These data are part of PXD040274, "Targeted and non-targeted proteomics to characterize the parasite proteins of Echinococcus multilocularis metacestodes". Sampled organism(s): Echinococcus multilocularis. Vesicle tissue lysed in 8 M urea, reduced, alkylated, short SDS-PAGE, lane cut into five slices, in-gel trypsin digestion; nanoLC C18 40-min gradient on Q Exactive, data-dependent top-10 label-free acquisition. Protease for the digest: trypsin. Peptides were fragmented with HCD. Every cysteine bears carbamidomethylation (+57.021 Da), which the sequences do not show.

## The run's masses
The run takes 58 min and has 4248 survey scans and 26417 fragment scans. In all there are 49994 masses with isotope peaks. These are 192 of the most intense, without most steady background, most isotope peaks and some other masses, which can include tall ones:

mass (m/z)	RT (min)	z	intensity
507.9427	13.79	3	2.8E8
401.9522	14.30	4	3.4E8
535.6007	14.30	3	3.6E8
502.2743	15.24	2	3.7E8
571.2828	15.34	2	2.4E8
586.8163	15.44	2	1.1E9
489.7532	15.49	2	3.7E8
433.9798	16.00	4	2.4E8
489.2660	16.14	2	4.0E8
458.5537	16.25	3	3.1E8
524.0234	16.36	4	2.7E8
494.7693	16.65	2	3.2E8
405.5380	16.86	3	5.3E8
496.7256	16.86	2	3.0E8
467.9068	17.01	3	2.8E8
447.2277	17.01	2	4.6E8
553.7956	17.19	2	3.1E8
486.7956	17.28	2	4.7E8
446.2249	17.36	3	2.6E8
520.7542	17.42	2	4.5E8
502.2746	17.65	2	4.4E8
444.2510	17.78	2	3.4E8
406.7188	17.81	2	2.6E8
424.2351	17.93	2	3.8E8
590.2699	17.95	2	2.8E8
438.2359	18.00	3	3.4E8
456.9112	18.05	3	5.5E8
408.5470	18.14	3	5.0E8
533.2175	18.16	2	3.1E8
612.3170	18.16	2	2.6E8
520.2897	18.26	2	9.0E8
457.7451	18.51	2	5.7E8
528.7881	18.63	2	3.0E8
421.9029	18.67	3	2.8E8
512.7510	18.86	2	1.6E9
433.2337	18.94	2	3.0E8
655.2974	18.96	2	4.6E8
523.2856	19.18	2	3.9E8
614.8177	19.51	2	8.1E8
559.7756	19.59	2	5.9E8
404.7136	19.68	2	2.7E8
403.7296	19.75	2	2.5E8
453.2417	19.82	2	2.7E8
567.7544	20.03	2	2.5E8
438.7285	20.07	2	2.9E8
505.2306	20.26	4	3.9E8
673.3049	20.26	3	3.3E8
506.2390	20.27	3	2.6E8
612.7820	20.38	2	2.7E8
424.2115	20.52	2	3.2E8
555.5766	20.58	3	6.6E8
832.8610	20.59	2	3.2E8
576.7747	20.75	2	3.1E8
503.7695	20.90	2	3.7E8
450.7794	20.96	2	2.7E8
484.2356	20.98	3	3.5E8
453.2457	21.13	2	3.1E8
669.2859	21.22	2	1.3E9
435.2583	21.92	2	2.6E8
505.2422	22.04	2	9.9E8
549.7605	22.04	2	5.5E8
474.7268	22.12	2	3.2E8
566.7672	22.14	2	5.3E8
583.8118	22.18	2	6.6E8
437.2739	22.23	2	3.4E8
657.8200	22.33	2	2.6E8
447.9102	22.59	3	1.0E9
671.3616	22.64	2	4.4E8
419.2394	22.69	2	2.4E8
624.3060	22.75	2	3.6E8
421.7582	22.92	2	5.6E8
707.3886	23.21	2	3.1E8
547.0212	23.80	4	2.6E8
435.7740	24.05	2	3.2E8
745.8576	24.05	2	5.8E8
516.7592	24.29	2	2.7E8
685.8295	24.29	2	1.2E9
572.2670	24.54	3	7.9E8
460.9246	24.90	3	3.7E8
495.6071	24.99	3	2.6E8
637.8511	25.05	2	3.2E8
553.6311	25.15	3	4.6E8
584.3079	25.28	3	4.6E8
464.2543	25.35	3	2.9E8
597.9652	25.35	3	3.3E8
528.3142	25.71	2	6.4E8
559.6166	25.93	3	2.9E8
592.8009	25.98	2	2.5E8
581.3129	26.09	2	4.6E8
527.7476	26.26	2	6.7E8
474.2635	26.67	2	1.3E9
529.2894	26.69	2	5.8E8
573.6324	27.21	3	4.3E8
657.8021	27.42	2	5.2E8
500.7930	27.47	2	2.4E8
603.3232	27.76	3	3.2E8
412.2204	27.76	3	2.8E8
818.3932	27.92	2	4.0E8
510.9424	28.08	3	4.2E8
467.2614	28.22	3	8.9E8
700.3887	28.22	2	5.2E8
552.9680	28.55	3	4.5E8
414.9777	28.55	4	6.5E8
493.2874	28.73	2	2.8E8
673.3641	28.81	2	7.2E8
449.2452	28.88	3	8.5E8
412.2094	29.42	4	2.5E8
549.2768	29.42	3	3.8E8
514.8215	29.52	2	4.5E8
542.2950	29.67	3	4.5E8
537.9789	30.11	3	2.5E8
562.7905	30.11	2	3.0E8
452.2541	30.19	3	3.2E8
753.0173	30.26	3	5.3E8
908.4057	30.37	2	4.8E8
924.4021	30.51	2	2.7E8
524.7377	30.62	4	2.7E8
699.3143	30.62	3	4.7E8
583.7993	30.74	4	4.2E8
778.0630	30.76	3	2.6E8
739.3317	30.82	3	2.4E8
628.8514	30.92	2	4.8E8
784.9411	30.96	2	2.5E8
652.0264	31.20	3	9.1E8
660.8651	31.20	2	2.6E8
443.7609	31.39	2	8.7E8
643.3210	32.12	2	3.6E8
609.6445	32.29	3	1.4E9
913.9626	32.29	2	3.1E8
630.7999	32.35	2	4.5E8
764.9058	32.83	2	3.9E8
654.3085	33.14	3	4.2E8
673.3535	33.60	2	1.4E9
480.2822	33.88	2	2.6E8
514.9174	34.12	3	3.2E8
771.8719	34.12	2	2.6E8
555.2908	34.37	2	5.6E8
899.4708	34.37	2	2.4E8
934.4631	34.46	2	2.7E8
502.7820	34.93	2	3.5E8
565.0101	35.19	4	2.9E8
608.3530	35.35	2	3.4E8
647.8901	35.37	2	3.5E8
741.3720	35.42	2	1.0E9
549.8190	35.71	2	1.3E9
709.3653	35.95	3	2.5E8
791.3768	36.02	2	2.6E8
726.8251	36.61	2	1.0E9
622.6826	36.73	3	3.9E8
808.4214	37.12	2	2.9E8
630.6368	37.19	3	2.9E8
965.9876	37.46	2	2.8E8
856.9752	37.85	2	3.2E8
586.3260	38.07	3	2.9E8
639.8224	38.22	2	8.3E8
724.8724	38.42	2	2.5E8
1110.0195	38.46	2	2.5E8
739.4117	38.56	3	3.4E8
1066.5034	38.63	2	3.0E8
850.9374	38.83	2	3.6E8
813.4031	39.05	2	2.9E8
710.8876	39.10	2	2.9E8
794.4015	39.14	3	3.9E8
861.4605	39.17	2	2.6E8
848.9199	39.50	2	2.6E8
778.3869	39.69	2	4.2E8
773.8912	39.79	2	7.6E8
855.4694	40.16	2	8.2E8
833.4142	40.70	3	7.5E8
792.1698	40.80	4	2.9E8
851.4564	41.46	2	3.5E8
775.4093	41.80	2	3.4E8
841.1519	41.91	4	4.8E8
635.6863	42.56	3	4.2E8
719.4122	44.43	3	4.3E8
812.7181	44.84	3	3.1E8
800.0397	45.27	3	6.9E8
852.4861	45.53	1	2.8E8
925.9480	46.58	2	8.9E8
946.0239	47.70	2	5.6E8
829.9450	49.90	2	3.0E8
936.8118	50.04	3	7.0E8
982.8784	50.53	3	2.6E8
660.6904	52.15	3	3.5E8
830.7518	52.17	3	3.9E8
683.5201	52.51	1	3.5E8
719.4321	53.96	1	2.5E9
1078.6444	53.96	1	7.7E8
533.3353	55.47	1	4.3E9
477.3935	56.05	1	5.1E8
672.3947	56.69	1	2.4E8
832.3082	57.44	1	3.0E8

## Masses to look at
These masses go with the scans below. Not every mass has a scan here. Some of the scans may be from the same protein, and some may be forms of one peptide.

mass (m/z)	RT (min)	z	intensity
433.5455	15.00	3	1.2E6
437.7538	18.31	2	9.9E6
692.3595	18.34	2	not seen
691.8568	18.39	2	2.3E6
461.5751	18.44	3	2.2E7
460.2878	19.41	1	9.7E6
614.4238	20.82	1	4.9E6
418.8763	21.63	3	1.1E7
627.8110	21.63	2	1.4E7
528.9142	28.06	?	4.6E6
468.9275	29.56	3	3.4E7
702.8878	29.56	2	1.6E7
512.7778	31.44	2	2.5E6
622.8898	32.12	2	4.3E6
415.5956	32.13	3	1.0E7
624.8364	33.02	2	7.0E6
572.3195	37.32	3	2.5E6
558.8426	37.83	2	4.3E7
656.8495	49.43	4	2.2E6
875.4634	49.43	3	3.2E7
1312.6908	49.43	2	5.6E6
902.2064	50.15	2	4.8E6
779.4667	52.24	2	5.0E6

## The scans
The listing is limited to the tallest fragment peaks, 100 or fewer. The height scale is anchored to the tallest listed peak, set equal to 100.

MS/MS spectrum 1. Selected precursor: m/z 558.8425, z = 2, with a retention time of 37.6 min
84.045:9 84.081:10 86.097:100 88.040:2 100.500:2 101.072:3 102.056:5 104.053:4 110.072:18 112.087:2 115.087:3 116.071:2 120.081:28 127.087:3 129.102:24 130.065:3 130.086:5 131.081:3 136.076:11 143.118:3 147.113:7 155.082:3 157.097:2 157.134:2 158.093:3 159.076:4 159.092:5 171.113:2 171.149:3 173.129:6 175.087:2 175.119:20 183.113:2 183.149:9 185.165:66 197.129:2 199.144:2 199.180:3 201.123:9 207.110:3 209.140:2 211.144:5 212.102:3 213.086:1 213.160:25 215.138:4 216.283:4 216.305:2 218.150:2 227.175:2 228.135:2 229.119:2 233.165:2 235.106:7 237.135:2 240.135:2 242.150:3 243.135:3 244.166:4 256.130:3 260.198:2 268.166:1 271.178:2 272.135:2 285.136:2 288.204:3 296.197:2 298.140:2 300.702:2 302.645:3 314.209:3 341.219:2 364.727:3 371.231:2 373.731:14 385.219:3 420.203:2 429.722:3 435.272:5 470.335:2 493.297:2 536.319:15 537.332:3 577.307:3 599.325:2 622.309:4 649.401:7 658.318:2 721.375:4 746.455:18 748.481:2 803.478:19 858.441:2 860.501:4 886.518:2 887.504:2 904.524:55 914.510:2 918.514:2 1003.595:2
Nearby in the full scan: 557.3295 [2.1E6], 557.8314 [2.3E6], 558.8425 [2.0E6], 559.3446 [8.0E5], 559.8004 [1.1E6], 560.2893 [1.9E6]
Matched peaks: 175.12 is y1 +R | 288.20 is y2 +I | 435.27 is y3 +F | 536.32 is y4 +T | 649.40 is y5 +L | 746.46 is y6 +P | 373.73 is y6++ | 803.48 is y7 +G | 904.52 is y8 +T | 1003.60 is y9 +V | 213.16 is b2 +LV | 314.21 is b3 +T | 371.23 is b4 +G | 158.09 is y1-NH3 | 271.18 is y2-NH3 | 364.73 is y6-H2O++ | 886.52 is y8-H2O | 887.50 is y8-NH3 | 493.30 is y9-H2O++ | 296.20 is b3-H2O | 185.17 is a2 | 127.09 is internal GP-CO | 131.08 is internal TG-CO | 155.08 is internal GP | 159.08 is internal TG | 173.13 is internal VT-CO | 183.11 is internal VT-H2O | 183.15 is internal PL-CO | 197.13 is internal LT-H2O | 201.12 is internal VT | 211.14 is internal PL | 215.14 is internal LT | 256.13 is internal TGP | 268.17 is internal GPL | 86.10 is immonium L/I | 112.09 is immonium R-NH3 | 120.08 is immonium F
Possible sequences:
1) LVTGPLTFIR [99%]
From: Major vault protein (EmuJ_000142500, M5A7J4)

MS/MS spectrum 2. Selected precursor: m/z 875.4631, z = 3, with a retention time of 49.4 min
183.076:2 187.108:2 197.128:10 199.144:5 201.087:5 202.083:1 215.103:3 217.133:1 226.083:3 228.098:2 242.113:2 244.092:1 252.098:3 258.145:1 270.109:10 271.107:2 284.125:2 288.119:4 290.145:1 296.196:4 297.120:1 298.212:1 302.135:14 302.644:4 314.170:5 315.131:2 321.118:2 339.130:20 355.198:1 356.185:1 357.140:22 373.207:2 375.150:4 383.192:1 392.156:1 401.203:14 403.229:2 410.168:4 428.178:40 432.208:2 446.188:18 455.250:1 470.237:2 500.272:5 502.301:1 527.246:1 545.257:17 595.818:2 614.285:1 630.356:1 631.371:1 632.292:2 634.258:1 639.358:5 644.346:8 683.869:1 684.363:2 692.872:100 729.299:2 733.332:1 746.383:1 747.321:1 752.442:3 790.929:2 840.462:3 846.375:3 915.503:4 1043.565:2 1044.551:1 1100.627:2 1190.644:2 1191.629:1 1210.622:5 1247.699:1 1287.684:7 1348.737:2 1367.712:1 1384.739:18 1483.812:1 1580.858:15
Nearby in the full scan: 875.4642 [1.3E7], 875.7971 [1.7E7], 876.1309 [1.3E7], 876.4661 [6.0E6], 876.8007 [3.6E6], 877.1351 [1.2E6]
Matched peaks: 290.15 is y2 +DR | 403.23 is y3 +L | 502.30 is y4 +V | 639.36 is y5 +H | 752.44 is y6 +L | 915.50 is y7 +Y | 1043.57 is y8 +Q | 1190.64 is y9 +F | 595.82 is y9++ | 1287.68 is y10 +P | 644.35 is y10++ | 1384.74 is y11 +P | 692.87 is y11++ | 1483.81 is y12 +V | 1580.86 is y13 +P | 790.93 is y13++ | 840.46 is y14++ +V | 201.09 is b2 +[+42.0106]-AS | 288.12 is b3 +S | 375.15 is b4 +S | 446.19 is b5 +A | 545.26 is b6 +V | 632.29 is b7 +S | 747.32 is b8 +D | 846.38 is b9 +V | 1367.71 is y11-NH3 | 683.87 is y11-H2O++ | 684.36 is y11-NH3++ | 183.08 is b2-H2O | 270.11 is b3-H2O | 357.14 is b4-H2O | 428.18 is b5-H2O | 527.25 is b6-H2O | 614.29 is b7-H2O | 729.30 is b8-H2O | 187.11 is internal VS | 197.13 is internal VP | 199.14 is internal VV | 215.10 is internal DV | 258.15 is internal SAV | 284.13 is internal VSD-H2O | 296.20 is internal VVP | 298.21 is internal VVV | 302.14 is internal VSD | 314.17 is internal DVV | 401.20 is internal VSDV | 470.24 is internal PPFQ | 746.38 is internal PPFQYL
Possible sequences:
1) [+42.0106]-ASSSAVSDVVVPVPPFQYLHVLDR [99%]
From: Major vault protein (EmuJ_000142500, M5A7J4)

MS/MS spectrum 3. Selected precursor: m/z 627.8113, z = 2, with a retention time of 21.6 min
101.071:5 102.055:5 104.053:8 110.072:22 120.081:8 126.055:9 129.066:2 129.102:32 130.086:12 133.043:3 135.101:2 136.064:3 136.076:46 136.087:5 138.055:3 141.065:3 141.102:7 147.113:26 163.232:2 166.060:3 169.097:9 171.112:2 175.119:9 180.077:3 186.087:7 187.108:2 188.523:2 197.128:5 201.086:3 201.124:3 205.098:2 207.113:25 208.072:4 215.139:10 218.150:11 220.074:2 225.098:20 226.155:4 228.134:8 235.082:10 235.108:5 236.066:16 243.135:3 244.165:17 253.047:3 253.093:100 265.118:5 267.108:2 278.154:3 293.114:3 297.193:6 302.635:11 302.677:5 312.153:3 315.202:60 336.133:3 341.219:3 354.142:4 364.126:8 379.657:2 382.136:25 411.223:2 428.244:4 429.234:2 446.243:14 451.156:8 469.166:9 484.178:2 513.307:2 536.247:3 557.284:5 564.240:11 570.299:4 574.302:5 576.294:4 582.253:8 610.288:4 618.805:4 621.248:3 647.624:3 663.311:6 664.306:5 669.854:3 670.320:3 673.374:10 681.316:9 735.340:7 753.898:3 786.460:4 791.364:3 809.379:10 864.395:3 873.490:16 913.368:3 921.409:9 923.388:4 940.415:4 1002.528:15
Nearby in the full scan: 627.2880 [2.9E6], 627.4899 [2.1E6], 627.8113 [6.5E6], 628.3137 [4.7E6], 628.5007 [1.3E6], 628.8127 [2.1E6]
Matched peaks: 147.11 is y1 +K | 218.15 is y2 +A | 315.20 is y3 +P | 446.24 is y4 +M | 574.30 is y5 +Q | 673.37 is y6 +V | 786.46 is y7 +I | 873.49 is y8 +S | 1002.53 is y9 +E | 570.30 is y10++ +H | 253.09 is b2 +DH | 382.14 is b3 +E | 469.17 is b4 +S | 582.25 is b5 +I | 681.32 is b6 +V | 809.38 is b7 +Q | 940.42 is b8 +M | 129.10 is y1-H2O | 130.09 is y1-NH3 | 201.12 is y2-NH3 | 297.19 is y3-H2O | 428.24 is y8-H2O++ | 235.08 is b2-H2O | 364.13 is b3-H2O | 451.16 is b4-H2O | 564.24 is b5-H2O | 663.31 is b6-H2O | 791.36 is b7-H2O | 923.39 is b8-NH3 | 225.10 is a2 | 354.14 is a3 | 618.81 is prec-H2O++ | 141.10 is internal PA-CO | 169.10 is internal PA | 228.13 is internal VQ | 267.11 is internal HE | 341.22 is internal IVQ | 429.23 is internal ESIV | 101.07 is immonium Q | 102.06 is immonium E | 104.05 is immonium M | 110.07 is immonium H
Possible sequences:
1) DHESIVQMPAK [99%]
From: Major vault protein (EmuJ_000142500, M5A7J4)

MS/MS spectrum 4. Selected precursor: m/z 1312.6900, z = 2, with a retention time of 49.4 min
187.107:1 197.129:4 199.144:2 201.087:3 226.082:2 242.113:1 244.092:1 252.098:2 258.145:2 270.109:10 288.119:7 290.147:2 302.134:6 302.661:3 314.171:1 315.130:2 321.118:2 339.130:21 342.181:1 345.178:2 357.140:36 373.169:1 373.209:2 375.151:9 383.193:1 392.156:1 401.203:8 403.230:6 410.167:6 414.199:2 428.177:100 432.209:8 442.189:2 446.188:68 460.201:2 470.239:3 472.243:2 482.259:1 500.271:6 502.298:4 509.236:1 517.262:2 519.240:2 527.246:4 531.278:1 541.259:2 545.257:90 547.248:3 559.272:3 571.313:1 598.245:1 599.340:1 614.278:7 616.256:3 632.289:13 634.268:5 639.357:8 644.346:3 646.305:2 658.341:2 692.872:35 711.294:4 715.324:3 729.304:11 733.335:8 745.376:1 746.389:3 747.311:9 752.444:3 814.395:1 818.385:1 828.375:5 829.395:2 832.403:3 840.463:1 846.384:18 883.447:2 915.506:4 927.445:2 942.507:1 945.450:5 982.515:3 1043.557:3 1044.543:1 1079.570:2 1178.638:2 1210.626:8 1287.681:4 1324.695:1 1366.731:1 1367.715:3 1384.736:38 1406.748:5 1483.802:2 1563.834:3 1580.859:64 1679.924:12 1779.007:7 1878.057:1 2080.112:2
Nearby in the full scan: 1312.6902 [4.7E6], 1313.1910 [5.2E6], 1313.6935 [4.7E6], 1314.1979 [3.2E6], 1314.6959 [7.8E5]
Same neutral mass as scan 2, in a different charge state and at about the same time. Shared peaks include scan 2's y6, y7, y8, y10, y11, y12, y13 and y14++.
Matched peaks: 290.15 is y2 +DR | 403.23 is y3 +L | 502.30 is y4 +V | 639.36 is y5 +H | 752.44 is y6 +L | 915.51 is y7 +Y | 1043.56 is y8 +Q | 1287.68 is y10 +PF | 1384.74 is y11 +P | 1483.80 is y12 +V | 1580.86 is y13 +P | 1679.92 is y14 +V | 840.46 is y14++ | 1779.01 is y15 +V | 1878.06 is y16 +V | 2080.11 is y18 +SD | 201.09 is b2 +[+42.0106]-AS | 288.12 is b3 +S | 375.15 is b4 +S | 446.19 is b5 +A | 545.26 is b6 +V | 632.29 is b7 +S | 747.31 is b8 +D | 846.38 is b9 +V | 945.45 is b10 +V | 1366.73 is y11-H2O | 1367.72 is y11-NH3 | 270.11 is b3-H2O | 357.14 is b4-H2O | 428.18 is b5-H2O | 527.25 is b6-H2O | 614.28 is b7-H2O | 729.30 is b8-H2O | 828.38 is b9-H2O | 927.45 is b10-H2O | 517.26 is a6 | 818.39 is a9 | 187.11 is internal VS | 197.13 is internal VP | 199.14 is internal VV | 258.15 is internal SAV | 302.13 is internal VSD | 314.17 is internal DVV | 342.18 is internal PPF | 345.18 is internal SSAV | 373.17 is internal AVSD | 401.20 is internal VSDV | 470.24 is internal PPFQ | 746.39 is internal PPFQYL
Possible sequences:
1) [+42.0106]-ASSSAVSDVVVPVPPFQYLHVLDR [99%]
From: Major vault protein (EmuJ_000142500, M5A7J4)

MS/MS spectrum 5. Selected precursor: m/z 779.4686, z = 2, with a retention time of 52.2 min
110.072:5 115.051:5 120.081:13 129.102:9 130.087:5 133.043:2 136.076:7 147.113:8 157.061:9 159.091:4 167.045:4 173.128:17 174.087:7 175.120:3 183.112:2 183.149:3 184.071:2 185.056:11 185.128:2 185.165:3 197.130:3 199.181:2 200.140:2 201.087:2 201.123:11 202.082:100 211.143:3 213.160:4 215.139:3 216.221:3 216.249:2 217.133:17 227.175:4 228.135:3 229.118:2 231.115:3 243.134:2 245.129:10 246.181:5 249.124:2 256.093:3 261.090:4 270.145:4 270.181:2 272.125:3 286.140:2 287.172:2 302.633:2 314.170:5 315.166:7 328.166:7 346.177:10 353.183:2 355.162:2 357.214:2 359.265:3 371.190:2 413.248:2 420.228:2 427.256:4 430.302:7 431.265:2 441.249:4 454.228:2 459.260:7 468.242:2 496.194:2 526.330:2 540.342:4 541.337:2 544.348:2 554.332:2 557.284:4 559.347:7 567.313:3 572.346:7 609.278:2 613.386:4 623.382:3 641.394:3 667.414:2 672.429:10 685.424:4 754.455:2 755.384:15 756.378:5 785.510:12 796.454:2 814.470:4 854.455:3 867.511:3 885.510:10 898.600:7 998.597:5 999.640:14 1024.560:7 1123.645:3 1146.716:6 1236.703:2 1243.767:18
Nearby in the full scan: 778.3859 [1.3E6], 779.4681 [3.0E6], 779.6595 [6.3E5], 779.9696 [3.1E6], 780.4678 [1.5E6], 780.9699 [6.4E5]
Matched peaks: 147.11 is y1 +K | 246.18 is y2 +V | 359.27 is y3 +L | 430.30 is y4 +A | 559.35 is y5 +E | 672.43 is y6 +L | 785.51 is y7 +L | 898.60 is y8 +L | 999.64 is y9 +T | 1146.72 is y10 +F | 1243.77 is y11 +P | 202.08 is b2 +SN | 315.17 is b3 +L | 129.10 is y1-H2O | 130.09 is y1-NH3 | 541.34 is y5-H2O | 613.39 is y11-H2O++ | 184.07 is b2-H2O | 185.06 is b2-NH3 | 174.09 is a2 | 287.17 is a3 | 183.15 is internal LP-CO | 185.13 is internal AL | 185.17 is internal LV-CO | 197.13 is internal TL-H2O | 199.18 is internal LL-CO | 200.14 is internal NL-CO | 201.09 is internal EA | 211.14 is internal LP | 213.16 is internal LV | 215.14 is internal TL | 217.13 is internal PF-CO | 227.18 is internal LL | 228.14 is internal NL | 231.12 is internal FT-H2O | 243.13 is internal LE | 245.13 is internal PF | 249.12 is internal FT | 314.17 is internal LEA | 328.17 is internal PFT-H2O | 346.18 is internal PFT | 427.26 is internal LLEA | 459.26 is internal LPFT | 572.35 is internal PFTLL | 685.42 is internal PFTLLL | 120.08 is immonium F
Possible sequences:
1) SNLPFTLLLEALVK [99%]
From: Uncharacterized protein (EmuJ_001097550, A0A068YEM8)

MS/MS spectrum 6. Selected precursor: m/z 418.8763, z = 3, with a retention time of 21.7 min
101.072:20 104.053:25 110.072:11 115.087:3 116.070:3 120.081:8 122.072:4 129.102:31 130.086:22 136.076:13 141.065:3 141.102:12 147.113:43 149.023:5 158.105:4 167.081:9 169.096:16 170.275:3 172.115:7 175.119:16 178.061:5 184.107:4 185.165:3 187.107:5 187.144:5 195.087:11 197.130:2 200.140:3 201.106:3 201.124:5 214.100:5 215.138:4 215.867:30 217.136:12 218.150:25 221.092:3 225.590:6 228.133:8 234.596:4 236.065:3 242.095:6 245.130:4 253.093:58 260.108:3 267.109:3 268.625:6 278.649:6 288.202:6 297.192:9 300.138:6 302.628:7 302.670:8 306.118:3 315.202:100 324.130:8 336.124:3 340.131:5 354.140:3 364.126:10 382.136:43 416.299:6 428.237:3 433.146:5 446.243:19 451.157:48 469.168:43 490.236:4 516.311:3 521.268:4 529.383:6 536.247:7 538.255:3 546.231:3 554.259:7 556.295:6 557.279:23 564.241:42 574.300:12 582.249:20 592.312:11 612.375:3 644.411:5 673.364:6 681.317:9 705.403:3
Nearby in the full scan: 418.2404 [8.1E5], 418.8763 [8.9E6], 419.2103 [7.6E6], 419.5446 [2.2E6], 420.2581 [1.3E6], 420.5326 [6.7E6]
The same neutral mass as scan 3, in a different charge state and at about the same time. The peaks in common include that scan's b5, b6, y1, y2, y3, y4, y5 and y6.
Matched peaks: 147.11 is y1 +K | 218.15 is y2 +A | 315.20 is y3 +P | 158.11 is y3++ | 446.24 is y4 +M | 574.30 is y5 +Q | 673.36 is y6 +V | 253.09 is b2 +DH | 382.14 is b3 +E | 469.17 is b4 +S | 582.25 is b5 +I | 681.32 is b6 +V | 129.10 is y1-H2O | 130.09 is y1-NH3 | 200.14 is y2-H2O | 201.12 is y2-NH3 | 297.19 is y3-H2O | 557.28 is y5-NH3 | 428.24 is y8-H2O++ | 364.13 is b3-H2O | 451.16 is b4-H2O | 564.24 is b5-H2O | 354.14 is a3 | 554.26 is a5 | 141.10 is internal PA-CO | 169.10 is internal PA | 228.13 is internal VQ | 260.11 is internal QM | 267.11 is internal HE | 300.14 is internal MPA | 101.07 is immonium Q | 104.05 is immonium M | 110.07 is immonium H
Possible sequences:
1) DHESIVQMPAK [99%]
From: Major vault protein (EmuJ_000142500, M5A7J4)

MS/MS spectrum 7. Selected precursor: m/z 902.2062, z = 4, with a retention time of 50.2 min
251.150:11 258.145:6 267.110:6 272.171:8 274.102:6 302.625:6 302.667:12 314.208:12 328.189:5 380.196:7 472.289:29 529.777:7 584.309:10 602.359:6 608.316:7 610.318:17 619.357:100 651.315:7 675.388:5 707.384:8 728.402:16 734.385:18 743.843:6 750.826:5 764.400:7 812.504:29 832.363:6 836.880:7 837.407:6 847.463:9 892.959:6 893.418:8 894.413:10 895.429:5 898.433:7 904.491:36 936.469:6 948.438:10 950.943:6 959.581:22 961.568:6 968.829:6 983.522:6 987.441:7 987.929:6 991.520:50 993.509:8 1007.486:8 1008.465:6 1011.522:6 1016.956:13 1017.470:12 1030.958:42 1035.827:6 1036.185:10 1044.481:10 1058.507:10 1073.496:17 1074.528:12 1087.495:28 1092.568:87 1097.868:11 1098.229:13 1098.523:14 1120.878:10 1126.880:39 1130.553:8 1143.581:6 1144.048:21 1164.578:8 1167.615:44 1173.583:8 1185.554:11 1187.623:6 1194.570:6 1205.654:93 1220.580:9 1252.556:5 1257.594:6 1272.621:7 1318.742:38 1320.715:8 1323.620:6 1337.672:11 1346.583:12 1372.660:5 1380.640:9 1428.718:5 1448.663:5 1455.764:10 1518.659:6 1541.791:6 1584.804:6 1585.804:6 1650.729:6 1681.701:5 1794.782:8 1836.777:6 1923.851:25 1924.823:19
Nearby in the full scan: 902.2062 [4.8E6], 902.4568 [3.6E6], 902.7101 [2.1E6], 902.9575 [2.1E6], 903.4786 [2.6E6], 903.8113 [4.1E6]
Matched peaks: 472.29 is y4 | 619.36 is y5 +F | 734.39 is y6 +D | 847.46 is y7 +I | 904.49 is y8 +G | 991.52 is y9 +S | 1092.57 is y10 +T | 1205.65 is y11 +L | 1318.74 is y12 +L | 728.40 is y13++ +H | 1097.87 is y29+++ | 1126.88 is y30+++ +S | 1164.58 is y31+++ +L | 314.21 is b3 +LLS | 1144.05 is b20++ | 1130.55 is y20-NH3++ | 251.15 is internal HL | 258.15 is internal LSG | 267.11 is internal EH | 274.10 is internal SGE | 380.20 is internal LEH
Possible sequences:
1) LLSGESDVELEREDATYLEHLLTSGIDFPISR at M+1 [90%]
From: Uncharacterized protein (EmuJ_001097550, A0A068YEM8)

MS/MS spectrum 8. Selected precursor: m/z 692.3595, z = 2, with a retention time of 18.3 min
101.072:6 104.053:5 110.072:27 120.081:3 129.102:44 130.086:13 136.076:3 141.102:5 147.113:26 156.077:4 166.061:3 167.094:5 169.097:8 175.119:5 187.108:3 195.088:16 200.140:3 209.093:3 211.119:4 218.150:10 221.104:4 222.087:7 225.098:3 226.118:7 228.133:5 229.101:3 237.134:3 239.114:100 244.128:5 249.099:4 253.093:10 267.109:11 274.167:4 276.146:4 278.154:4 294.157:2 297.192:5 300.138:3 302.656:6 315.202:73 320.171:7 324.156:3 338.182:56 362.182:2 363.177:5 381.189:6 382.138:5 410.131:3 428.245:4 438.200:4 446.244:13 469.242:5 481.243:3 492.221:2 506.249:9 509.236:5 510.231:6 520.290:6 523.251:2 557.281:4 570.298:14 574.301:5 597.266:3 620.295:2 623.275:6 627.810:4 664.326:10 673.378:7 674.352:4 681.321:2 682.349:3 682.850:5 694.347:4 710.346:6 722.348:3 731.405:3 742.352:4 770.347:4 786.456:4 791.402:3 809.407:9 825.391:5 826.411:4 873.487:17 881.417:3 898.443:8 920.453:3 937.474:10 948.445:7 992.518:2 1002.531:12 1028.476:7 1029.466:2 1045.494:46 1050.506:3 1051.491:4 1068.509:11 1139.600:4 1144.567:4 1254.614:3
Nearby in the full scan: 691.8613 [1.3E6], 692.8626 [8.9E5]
Matched peaks: 147.11 is y1 +K | 218.15 is y2 +A | 315.20 is y3 +P | 446.24 is y4 +M | 574.30 is y5 +Q | 786.46 is y7 +IV | 873.49 is y8 +S | 1002.53 is y9 +E | 570.30 is y10++ +H | 1254.61 is y11 +D | 627.81 is y11++ | 244.13 is b2 +KD | 381.19 is b3 +H | 510.23 is b4 +E | 597.27 is b5 +S | 710.35 is b6 +I | 937.47 is b8 +VQ | 469.24 is b8++ | 1068.51 is b9 +M | 129.10 is y1-H2O | 130.09 is y1-NH3 | 200.14 is y2-H2O | 297.19 is y3-H2O | 557.28 is y5-NH3 | 428.25 is y8-H2O++ | 226.12 is b2-H2O | 363.18 is b3-H2O | 492.22 is b4-H2O | 791.40 is b7-H2O | 920.45 is b8-NH3 | 1050.51 is b9-H2O | 1051.49 is b9-NH3 | 682.35 is a6 | 682.85 is prec-H2O++ | 300.14 is internal MPA | 382.14 is internal DHE | 101.07 is immonium Q | 104.05 is immonium M | 110.07 is immonium H
Possible sequences:
1) KDHESIVQMPAK at M+1 [99%]
From: Major vault protein (EmuJ_000142500, M5A7J4)

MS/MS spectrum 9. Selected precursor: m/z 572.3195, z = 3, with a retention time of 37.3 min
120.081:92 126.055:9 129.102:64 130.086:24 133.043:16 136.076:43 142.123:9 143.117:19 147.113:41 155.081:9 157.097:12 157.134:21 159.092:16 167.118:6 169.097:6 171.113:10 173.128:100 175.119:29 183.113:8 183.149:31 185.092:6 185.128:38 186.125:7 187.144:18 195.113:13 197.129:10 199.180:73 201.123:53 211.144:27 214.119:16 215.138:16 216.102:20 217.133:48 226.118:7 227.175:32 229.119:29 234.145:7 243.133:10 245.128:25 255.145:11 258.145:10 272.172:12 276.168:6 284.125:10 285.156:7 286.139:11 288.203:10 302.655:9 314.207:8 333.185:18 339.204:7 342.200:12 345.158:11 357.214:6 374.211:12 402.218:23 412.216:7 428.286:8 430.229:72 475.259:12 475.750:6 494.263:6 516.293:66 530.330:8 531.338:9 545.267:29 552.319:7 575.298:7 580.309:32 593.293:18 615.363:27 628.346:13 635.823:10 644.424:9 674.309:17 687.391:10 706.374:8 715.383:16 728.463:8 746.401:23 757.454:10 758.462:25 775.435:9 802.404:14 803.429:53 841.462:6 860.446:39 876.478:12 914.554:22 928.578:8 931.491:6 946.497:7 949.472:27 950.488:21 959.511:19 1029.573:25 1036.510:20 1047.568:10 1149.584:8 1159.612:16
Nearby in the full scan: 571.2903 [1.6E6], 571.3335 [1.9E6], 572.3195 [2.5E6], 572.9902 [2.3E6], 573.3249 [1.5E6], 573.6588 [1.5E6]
Matched peaks: 175.12 is y1 +R | 333.19 is y3 +AS | 545.27 is y5 +PD | 674.31 is y6 +E | 802.40 is y7 +K | 949.47 is y8 +F | 1159.61 is y10 +PI | 580.31 is y10++ | 201.12 is b2 +SL | 314.21 is b3 +L | 635.82 is y11-H2O++ | 183.11 is b2-H2O | 173.13 is a2 | 284.13 is internal PDA | 120.08 is immonium F
Possible sequences:
1) SLLLEPIFKEPDASR [99%]
From: non-specific serine/threonine protein kinase (EmuJ_000301500, A0A068XTF6)

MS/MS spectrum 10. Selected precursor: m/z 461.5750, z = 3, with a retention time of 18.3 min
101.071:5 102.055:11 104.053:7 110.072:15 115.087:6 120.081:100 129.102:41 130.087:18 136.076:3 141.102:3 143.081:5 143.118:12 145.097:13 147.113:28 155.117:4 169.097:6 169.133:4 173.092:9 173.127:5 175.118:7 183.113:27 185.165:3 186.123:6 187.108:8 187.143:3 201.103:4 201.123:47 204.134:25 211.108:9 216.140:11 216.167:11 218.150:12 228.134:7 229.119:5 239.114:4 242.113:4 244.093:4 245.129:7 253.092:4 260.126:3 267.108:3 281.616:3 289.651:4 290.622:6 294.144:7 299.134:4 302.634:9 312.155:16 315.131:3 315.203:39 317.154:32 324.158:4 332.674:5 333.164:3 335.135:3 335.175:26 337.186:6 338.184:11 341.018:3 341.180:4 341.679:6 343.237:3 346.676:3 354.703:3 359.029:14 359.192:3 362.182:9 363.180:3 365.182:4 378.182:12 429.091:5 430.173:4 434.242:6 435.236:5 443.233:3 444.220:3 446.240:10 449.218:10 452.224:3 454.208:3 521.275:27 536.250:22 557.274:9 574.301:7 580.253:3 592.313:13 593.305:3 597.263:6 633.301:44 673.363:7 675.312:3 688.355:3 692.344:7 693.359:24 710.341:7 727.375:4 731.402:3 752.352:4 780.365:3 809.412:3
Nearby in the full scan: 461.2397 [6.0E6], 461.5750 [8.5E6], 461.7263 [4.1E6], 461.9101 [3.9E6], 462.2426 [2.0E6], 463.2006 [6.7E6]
Against scan 3, this peptide measures about 128.10 Da heavier. The peaks in common include that scan's y1, y2, y3, y4, y5 and y6. Moved by the same mass: that scan's b4 to 597.26 (b5 here), b5 to 710.34 (b6 here), b6 to 809.41 (b7 here).
Matched peaks: 147.11 is y1 +K | 218.15 is y2 +A | 315.20 is y3 +P | 446.24 is y4 +M | 574.30 is y5 +Q | 673.36 is y6 +V | 337.19 is y6++ | 597.26 is b5 | 299.13 is b5++ | 710.34 is b6 +I | 809.41 is b7 +V | 129.10 is y1-H2O | 130.09 is y1-NH3 | 201.12 is y2-NH3 | 557.27 is y5-NH3 | 363.18 is b3-H2O | 290.62 is b5-NH3++ | 692.34 is b6-H2O | 346.68 is b6-H2O++ | 101.07 is immonium Q | 102.06 is immonium E | 104.05 is immonium M | 110.07 is immonium H
Possible sequences:
1) KDHESIVQMPAK [99%]
From: Major vault protein (EmuJ_000142500, M5A7J4)

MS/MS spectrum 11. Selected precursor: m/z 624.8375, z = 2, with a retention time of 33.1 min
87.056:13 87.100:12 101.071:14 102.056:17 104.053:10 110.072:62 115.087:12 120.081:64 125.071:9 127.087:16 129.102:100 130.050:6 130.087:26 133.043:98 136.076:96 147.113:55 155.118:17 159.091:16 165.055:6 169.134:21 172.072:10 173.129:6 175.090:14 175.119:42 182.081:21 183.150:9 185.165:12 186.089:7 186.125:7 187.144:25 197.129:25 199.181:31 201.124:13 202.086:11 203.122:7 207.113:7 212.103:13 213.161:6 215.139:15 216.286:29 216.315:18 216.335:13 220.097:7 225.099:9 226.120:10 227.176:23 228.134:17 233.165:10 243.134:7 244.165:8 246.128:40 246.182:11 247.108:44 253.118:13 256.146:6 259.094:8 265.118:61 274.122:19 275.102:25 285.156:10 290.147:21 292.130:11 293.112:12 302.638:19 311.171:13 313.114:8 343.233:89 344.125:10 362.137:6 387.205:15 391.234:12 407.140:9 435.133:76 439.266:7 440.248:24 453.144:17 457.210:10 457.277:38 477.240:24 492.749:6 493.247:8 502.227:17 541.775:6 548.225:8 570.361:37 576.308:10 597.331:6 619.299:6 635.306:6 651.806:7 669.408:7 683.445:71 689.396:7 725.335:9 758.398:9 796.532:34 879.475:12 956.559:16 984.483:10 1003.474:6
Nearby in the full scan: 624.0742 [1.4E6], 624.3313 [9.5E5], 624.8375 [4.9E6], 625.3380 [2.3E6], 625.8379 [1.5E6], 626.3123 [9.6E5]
Matched peaks: 147.11 is y1 +K | 246.18 is y2 +V | 343.23 is y3 +P | 457.28 is y4 +N | 570.36 is y5 +L | 683.45 is y6 +I | 796.53 is y7 +I | 956.56 is y8 +C | 293.11 is b2 +EY | 453.14 is b3 +C | 129.10 is y1-H2O | 130.09 is y1-NH3 | 439.27 is y4-H2O | 440.25 is y4-NH3 | 275.10 is b2-H2O | 435.13 is b3-H2O | 102.06 is a1 | 265.12 is a2 | 311.17 is internal NPV | 387.21 is internal CII | 87.06 is immonium N | 133.04 is immonium C(cam) | 136.08 is immonium Y
Possible sequences:
1) EYCIILNPVK [99%]
From: Major vault protein (EmuJ_000142500, M5A7J4)

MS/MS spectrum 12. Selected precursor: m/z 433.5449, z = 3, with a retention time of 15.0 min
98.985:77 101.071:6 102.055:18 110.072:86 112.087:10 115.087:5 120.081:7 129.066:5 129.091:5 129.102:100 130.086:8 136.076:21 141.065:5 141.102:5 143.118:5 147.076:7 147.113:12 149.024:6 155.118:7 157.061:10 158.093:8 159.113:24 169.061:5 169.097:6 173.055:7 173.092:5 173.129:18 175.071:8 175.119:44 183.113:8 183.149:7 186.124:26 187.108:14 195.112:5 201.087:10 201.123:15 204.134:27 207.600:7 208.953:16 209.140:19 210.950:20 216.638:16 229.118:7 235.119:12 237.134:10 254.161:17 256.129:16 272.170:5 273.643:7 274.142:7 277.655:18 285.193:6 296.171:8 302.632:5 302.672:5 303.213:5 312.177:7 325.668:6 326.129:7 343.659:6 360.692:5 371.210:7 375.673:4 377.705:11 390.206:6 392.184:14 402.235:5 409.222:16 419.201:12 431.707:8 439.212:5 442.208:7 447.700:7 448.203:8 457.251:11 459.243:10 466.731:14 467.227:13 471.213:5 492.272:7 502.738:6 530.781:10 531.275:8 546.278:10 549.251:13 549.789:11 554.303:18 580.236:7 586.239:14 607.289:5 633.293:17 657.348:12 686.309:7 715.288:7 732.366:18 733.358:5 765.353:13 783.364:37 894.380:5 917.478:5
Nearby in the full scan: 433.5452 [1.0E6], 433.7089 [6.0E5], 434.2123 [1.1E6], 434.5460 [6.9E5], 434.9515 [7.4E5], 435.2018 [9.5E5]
Matched peaks: 147.11 is y1 +K | 204.13 is y2 +G | 448.20 is y4 +ED | 549.25 is y5 +T | 686.31 is y6 +H | 343.66 is y6++ | 783.36 is y7 +P | 392.18 is y7++ | 201.12 is b2 +LS | 129.10 is y1-H2O | 130.09 is y1-NH3 | 186.12 is y2-H2O | 187.11 is y2-NH3 | 765.35 is y7-H2O | 447.70 is y8-H2O++ | 183.11 is b2-H2O | 732.37 is b7-H2O | 173.13 is a2 | 256.13 is internal SSV-H2O | 274.14 is internal SSV | 580.24 is internal PHTED | 102.06 is immonium E | 110.07 is immonium H
Possible sequences:
1) LSSVEPHTEDGK [99%]
From: Uncharacterized protein (EmuJ_001097550, A0A068YEM8)
Probably mixed in: RPCGDEVGKVNENTR (4+, m/z 433.46): 175.12 is y1 | 254.16 is b2 | 390.21 is y3 | 471.21 is b4 | 586.24 is b5 | 633.29 is y5 | 917.48 is y8

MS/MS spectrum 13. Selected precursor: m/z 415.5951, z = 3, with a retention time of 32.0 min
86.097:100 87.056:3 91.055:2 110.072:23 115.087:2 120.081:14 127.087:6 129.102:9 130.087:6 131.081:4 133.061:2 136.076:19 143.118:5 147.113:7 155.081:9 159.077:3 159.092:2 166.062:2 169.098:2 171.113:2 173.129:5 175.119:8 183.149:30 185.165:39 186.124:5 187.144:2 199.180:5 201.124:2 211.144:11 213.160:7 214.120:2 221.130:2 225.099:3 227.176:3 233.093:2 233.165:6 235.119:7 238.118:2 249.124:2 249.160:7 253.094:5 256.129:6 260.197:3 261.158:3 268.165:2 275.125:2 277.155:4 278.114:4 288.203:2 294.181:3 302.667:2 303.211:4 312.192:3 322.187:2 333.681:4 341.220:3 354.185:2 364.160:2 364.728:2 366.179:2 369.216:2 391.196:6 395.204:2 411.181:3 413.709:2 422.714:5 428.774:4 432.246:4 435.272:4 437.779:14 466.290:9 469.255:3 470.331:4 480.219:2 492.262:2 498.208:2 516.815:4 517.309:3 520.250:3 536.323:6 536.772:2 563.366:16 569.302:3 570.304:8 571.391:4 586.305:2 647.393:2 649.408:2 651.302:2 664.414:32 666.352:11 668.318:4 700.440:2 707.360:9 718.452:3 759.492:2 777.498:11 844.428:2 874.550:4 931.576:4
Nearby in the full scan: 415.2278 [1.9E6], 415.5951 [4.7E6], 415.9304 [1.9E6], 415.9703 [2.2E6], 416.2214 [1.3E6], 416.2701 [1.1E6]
Against scan 1, this peptide measures about 128.09 Da heavier. Recurring here: that scan's b2. Shifted by that mass: that scan's y1 to 303.21 (y2 here), y3 to 563.37 (y4 here), y4 to 664.41 (y5 here), y5 to 777.50 (y6 here), y6 to 874.55 (y7 here).
Matched peaks: 147.11 is y1 +K | 303.21 is y2 +R | 563.37 is y4 +FI | 664.41 is y5 +T | 777.50 is y6 +L | 874.55 is y7 +P | 437.78 is y7++ | 931.58 is y8 +G | 466.29 is y8++ | 516.82 is y9++ +T | 213.16 is b2 +LV | 129.10 is y1-H2O | 130.09 is y1-NH3 | 647.39 is y5-NH3 | 759.49 is y6-H2O | 428.77 is y7-H2O++ | 185.17 is a2 | 127.09 is internal GP-CO | 131.08 is internal TG-CO | 155.08 is internal GP | 159.08 is internal TG | 173.13 is internal VT-CO | 183.15 is internal PL-CO | 201.12 is internal VT | 211.14 is internal PL | 221.13 is internal TF-CO | 233.17 is internal FI-CO | 238.12 is internal TGP-H2O | 249.12 is internal TF | 256.13 is internal TGP | 261.16 is internal FI | 268.17 is internal GPL | 294.18 is internal PLT-H2O | 312.19 is internal PLT | 369.22 is internal TGPL | 86.10 is immonium L/I | 120.08 is immonium F
Possible sequences:
1) LVTGPLTFIRK [99%]
From: Major vault protein (EmuJ_000142500, M5A7J4)
Probably mixed in: CLHSIGLPLPHEGVK (4+, m/z 414.98): 411.18 is b3 | 432.25 is y4 | 569.30 is y5 | 668.32 is b6

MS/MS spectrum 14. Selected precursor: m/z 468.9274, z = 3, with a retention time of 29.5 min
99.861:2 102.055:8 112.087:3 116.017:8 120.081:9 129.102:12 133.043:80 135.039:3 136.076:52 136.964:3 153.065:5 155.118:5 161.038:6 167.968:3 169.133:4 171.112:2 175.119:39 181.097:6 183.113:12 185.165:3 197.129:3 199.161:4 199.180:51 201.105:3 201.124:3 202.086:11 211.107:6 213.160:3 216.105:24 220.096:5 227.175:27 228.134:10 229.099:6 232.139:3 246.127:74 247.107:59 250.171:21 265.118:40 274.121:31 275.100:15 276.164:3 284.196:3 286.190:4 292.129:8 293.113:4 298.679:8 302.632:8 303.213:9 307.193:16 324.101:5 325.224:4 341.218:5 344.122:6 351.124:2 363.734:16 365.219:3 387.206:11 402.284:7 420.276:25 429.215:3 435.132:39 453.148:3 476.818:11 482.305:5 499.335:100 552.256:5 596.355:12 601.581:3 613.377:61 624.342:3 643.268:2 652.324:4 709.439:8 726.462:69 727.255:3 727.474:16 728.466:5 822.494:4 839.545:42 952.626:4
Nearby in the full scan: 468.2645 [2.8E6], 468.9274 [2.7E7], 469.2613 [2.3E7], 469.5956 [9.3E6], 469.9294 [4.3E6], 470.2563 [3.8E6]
Relative to scan 11, the neutral mass is about 156.10 Da heavier. Recurring here: that scan's b2 and b3. Moved by the same mass: scan 11's y1 to 303.21 (y2 here), y2 to 402.28 (y3 here), y3 to 499.34 (y4 here), y4 to 613.38 (y5 here), y5 to 726.46 (y6 here).
Matched peaks: 175.12 is y1 +R | 303.21 is y2 +K | 402.28 is y3 +V | 499.34 is y4 +P | 250.17 is y4++ | 613.38 is y5 +N | 307.19 is y5++ | 726.46 is y6 +L | 363.73 is y6++ | 839.55 is y7 +I | 420.28 is y7++ | 952.63 is y8 +I | 476.82 is y8++ | 293.11 is b2 +EY | 453.15 is b3 +C | 286.19 is y2-NH3 | 482.31 is y4-NH3 | 596.36 is y5-NH3 | 298.68 is y5-NH3++ | 709.44 is y6-NH3 | 275.10 is b2-H2O | 435.13 is b3-H2O | 102.06 is a1 | 265.12 is a2 | 169.13 is internal PV-CO | 197.13 is internal PV | 199.18 is internal II-CO | 227.18 is internal II | 228.13 is internal LN | 246.13 is internal CI-CO | 274.12 is internal CI | 324.10 is internal YC | 325.22 is internal PVK | 341.22 is internal ILN | 387.21 is internal CII | 112.09 is immonium R-NH3 | 133.04 is immonium C(cam) | 136.08 is immonium Y
Possible sequences:
1) EYCIILNPVKR [99%]
From: Major vault protein (EmuJ_000142500, M5A7J4)

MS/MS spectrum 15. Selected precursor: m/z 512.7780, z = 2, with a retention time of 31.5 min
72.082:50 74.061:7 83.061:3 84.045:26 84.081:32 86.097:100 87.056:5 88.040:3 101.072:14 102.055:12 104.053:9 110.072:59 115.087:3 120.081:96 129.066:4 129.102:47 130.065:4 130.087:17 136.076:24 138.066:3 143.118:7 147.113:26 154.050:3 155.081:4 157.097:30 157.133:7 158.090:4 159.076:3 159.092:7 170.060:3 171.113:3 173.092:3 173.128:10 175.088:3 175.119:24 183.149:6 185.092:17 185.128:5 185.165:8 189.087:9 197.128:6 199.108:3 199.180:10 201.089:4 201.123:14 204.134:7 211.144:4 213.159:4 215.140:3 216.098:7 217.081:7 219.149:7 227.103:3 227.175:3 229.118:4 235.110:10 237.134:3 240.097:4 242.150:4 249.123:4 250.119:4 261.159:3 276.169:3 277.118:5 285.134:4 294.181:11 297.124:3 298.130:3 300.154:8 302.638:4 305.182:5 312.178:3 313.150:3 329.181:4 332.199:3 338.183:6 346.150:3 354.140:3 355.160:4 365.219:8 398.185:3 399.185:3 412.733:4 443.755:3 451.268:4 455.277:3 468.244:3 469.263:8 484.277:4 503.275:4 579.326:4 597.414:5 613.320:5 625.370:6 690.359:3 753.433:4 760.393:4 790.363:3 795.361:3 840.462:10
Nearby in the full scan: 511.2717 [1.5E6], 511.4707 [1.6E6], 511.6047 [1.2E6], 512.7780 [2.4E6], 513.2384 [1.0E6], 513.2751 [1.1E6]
Matched peaks: 147.11 is y1 +K | 294.18 is y2 +F | 365.22 is y3 +A | 625.37 is y5 +IF | 753.43 is y6 +Q | 840.46 is y7 +S | 469.26 is y8++ +P | 185.09 is b2 +SP | 129.10 is y1-H2O | 130.09 is y1-NH3 | 276.17 is y2-H2O | 157.10 is a2 | 313.15 is internal PSQ | 329.18 is internal SQI | 332.20 is internal IFA | 84.05 is immonium Q-NH3 | 84.08 is immonium K-NH3 | 86.10 is immonium L/I | 101.07 is immonium Q | 120.08 is immonium F
Possible sequences:
1) SPSQIFAFK [99%]
From: Uncharacterized protein (EmuJ_001097550, A0A068YEM8)

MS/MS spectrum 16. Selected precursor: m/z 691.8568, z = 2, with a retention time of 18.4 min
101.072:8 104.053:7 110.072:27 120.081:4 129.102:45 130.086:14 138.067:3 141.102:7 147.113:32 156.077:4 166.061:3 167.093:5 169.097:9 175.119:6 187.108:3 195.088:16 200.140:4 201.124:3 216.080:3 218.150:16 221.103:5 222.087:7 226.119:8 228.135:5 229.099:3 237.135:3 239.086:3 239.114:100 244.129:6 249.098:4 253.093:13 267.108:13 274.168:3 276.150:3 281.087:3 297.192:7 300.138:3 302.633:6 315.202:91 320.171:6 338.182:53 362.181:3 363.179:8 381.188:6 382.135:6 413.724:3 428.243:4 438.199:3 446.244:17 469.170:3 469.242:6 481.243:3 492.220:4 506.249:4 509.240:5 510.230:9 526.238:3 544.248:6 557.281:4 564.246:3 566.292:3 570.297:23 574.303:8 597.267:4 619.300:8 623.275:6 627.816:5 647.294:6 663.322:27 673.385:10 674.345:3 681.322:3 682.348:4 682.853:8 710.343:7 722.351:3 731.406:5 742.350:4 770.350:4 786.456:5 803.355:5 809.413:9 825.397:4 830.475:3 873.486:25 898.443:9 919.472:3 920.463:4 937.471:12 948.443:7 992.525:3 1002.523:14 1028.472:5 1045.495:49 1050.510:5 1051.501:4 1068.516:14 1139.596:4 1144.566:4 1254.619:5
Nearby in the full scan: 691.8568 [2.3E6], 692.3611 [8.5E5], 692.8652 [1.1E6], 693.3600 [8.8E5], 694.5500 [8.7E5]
Same neutral mass as scan 10, in a different charge state and at about the same time. Recurring here: that scan's b5, b6, b7, y1, y2, y3, y4 and y5.
Matched peaks: 147.11 is y1 +K | 218.15 is y2 +A | 315.20 is y3 +P | 446.24 is y4 +M | 574.30 is y5 +Q | 786.46 is y7 +IV | 873.49 is y8 +S | 1002.52 is y9 +E | 1139.60 is y10 +H | 570.30 is y10++ | 1254.62 is y11 +D | 627.82 is y11++ | 244.13 is b2 +KD | 381.19 is b3 +H | 510.23 is b4 +E | 597.27 is b5 +S | 710.34 is b6 +I | 809.41 is b7 +V | 937.47 is b8 +Q | 469.24 is b8++ | 1068.52 is b9 +M | 129.10 is y1-H2O | 130.09 is y1-NH3 | 200.14 is y2-H2O | 201.12 is y2-NH3 | 297.19 is y3-H2O | 557.28 is y5-NH3 | 428.24 is y8-H2O++ | 619.30 is y11-NH3++ | 226.12 is b2-H2O | 363.18 is b3-H2O | 492.22 is b4-H2O | 919.47 is b8-H2O | 1050.51 is b9-H2O | 1051.50 is b9-NH3 | 682.35 is a6 | 682.85 is prec-H2O++ | 141.10 is internal PA-CO | 169.10 is internal PA | 228.14 is internal VQ | 229.10 is internal MP | 239.11 is internal HE-CO | 249.10 is internal HE-H2O | 253.09 is internal DH | 267.11 is internal HE | 300.14 is internal MPA | 382.14 is internal DHE | 469.17 is internal DHES | 101.07 is immonium Q | 104.05 is immonium M | 110.07 is immonium H
Possible sequences:
1) KDHESIVQMPAK [99%]
From: Major vault protein (EmuJ_000142500, M5A7J4)

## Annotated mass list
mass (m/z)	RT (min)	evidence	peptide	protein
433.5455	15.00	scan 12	LSSVEPHTEDGK	Uncharacterized protein (A0A068YEM8)
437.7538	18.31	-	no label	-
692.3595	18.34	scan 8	KDHESIVQMPAK at M+1	Major vault protein (M5A7J4)
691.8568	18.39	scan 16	KDHESIVQMPAK	Major vault protein (M5A7J4)
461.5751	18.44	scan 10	KDHESIVQMPAK	Major vault protein (M5A7J4)
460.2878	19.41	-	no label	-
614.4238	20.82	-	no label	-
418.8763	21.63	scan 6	DHESIVQMPAK	Major vault protein (M5A7J4)
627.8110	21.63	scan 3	DHESIVQMPAK	Major vault protein (M5A7J4)
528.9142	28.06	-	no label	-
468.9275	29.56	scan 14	EYCIILNPVKR	Major vault protein (M5A7J4)
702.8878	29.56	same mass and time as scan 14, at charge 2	EYCIILNPVKR	Major vault protein (M5A7J4)
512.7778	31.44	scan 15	SPSQIFAFK	Uncharacterized protein (A0A068YEM8)
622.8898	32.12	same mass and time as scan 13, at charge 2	LVTGPLTFIRK	Major vault protein (M5A7J4)
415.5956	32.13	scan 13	LVTGPLTFIRK	Major vault protein (M5A7J4)
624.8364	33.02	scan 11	EYCIILNPVK	Major vault protein (M5A7J4)
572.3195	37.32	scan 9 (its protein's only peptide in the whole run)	SLLLEPIFKEPDASR	non-specific serine/threonine protein kinase (A0A068XTF6) (rests on one peptide)
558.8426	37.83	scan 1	LVTGPLTFIR	Major vault protein (M5A7J4)
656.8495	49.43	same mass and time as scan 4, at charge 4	[+42.0106]-ASSSAVSDVVVPVPPFQYLHVLDR	Major vault protein (M5A7J4)
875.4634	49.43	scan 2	[+42.0106]-ASSSAVSDVVVPVPPFQYLHVLDR	Major vault protein (M5A7J4)
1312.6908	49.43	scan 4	[+42.0106]-ASSSAVSDVVVPVPPFQYLHVLDR	Major vault protein (M5A7J4)
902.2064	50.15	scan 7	LLSGESDVELEREDATYLEHLLTSGIDFPISR at M+1	Uncharacterized protein (A0A068YEM8)
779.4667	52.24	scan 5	SNLPFTLLLEALVK	Uncharacterized protein (A0A068YEM8)

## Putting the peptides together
- Scans 1, 2, 3, 4, 6, 8, 10, 11, 13, 14 and 16: 7 peptides of Major vault protein (EmuJ_000142500, M5A7J4). These scans cover residues 2-25, 32-53 and 61-71 of its 869 residues.
- Scans 5, 7, 12 and 15: 4 peptides of Uncharacterized protein (EmuJ_001097550, A0A068YEM8). These scans cover residues 455-486, 616-624, 640-651 and 1010-1023 of its 2311 residues.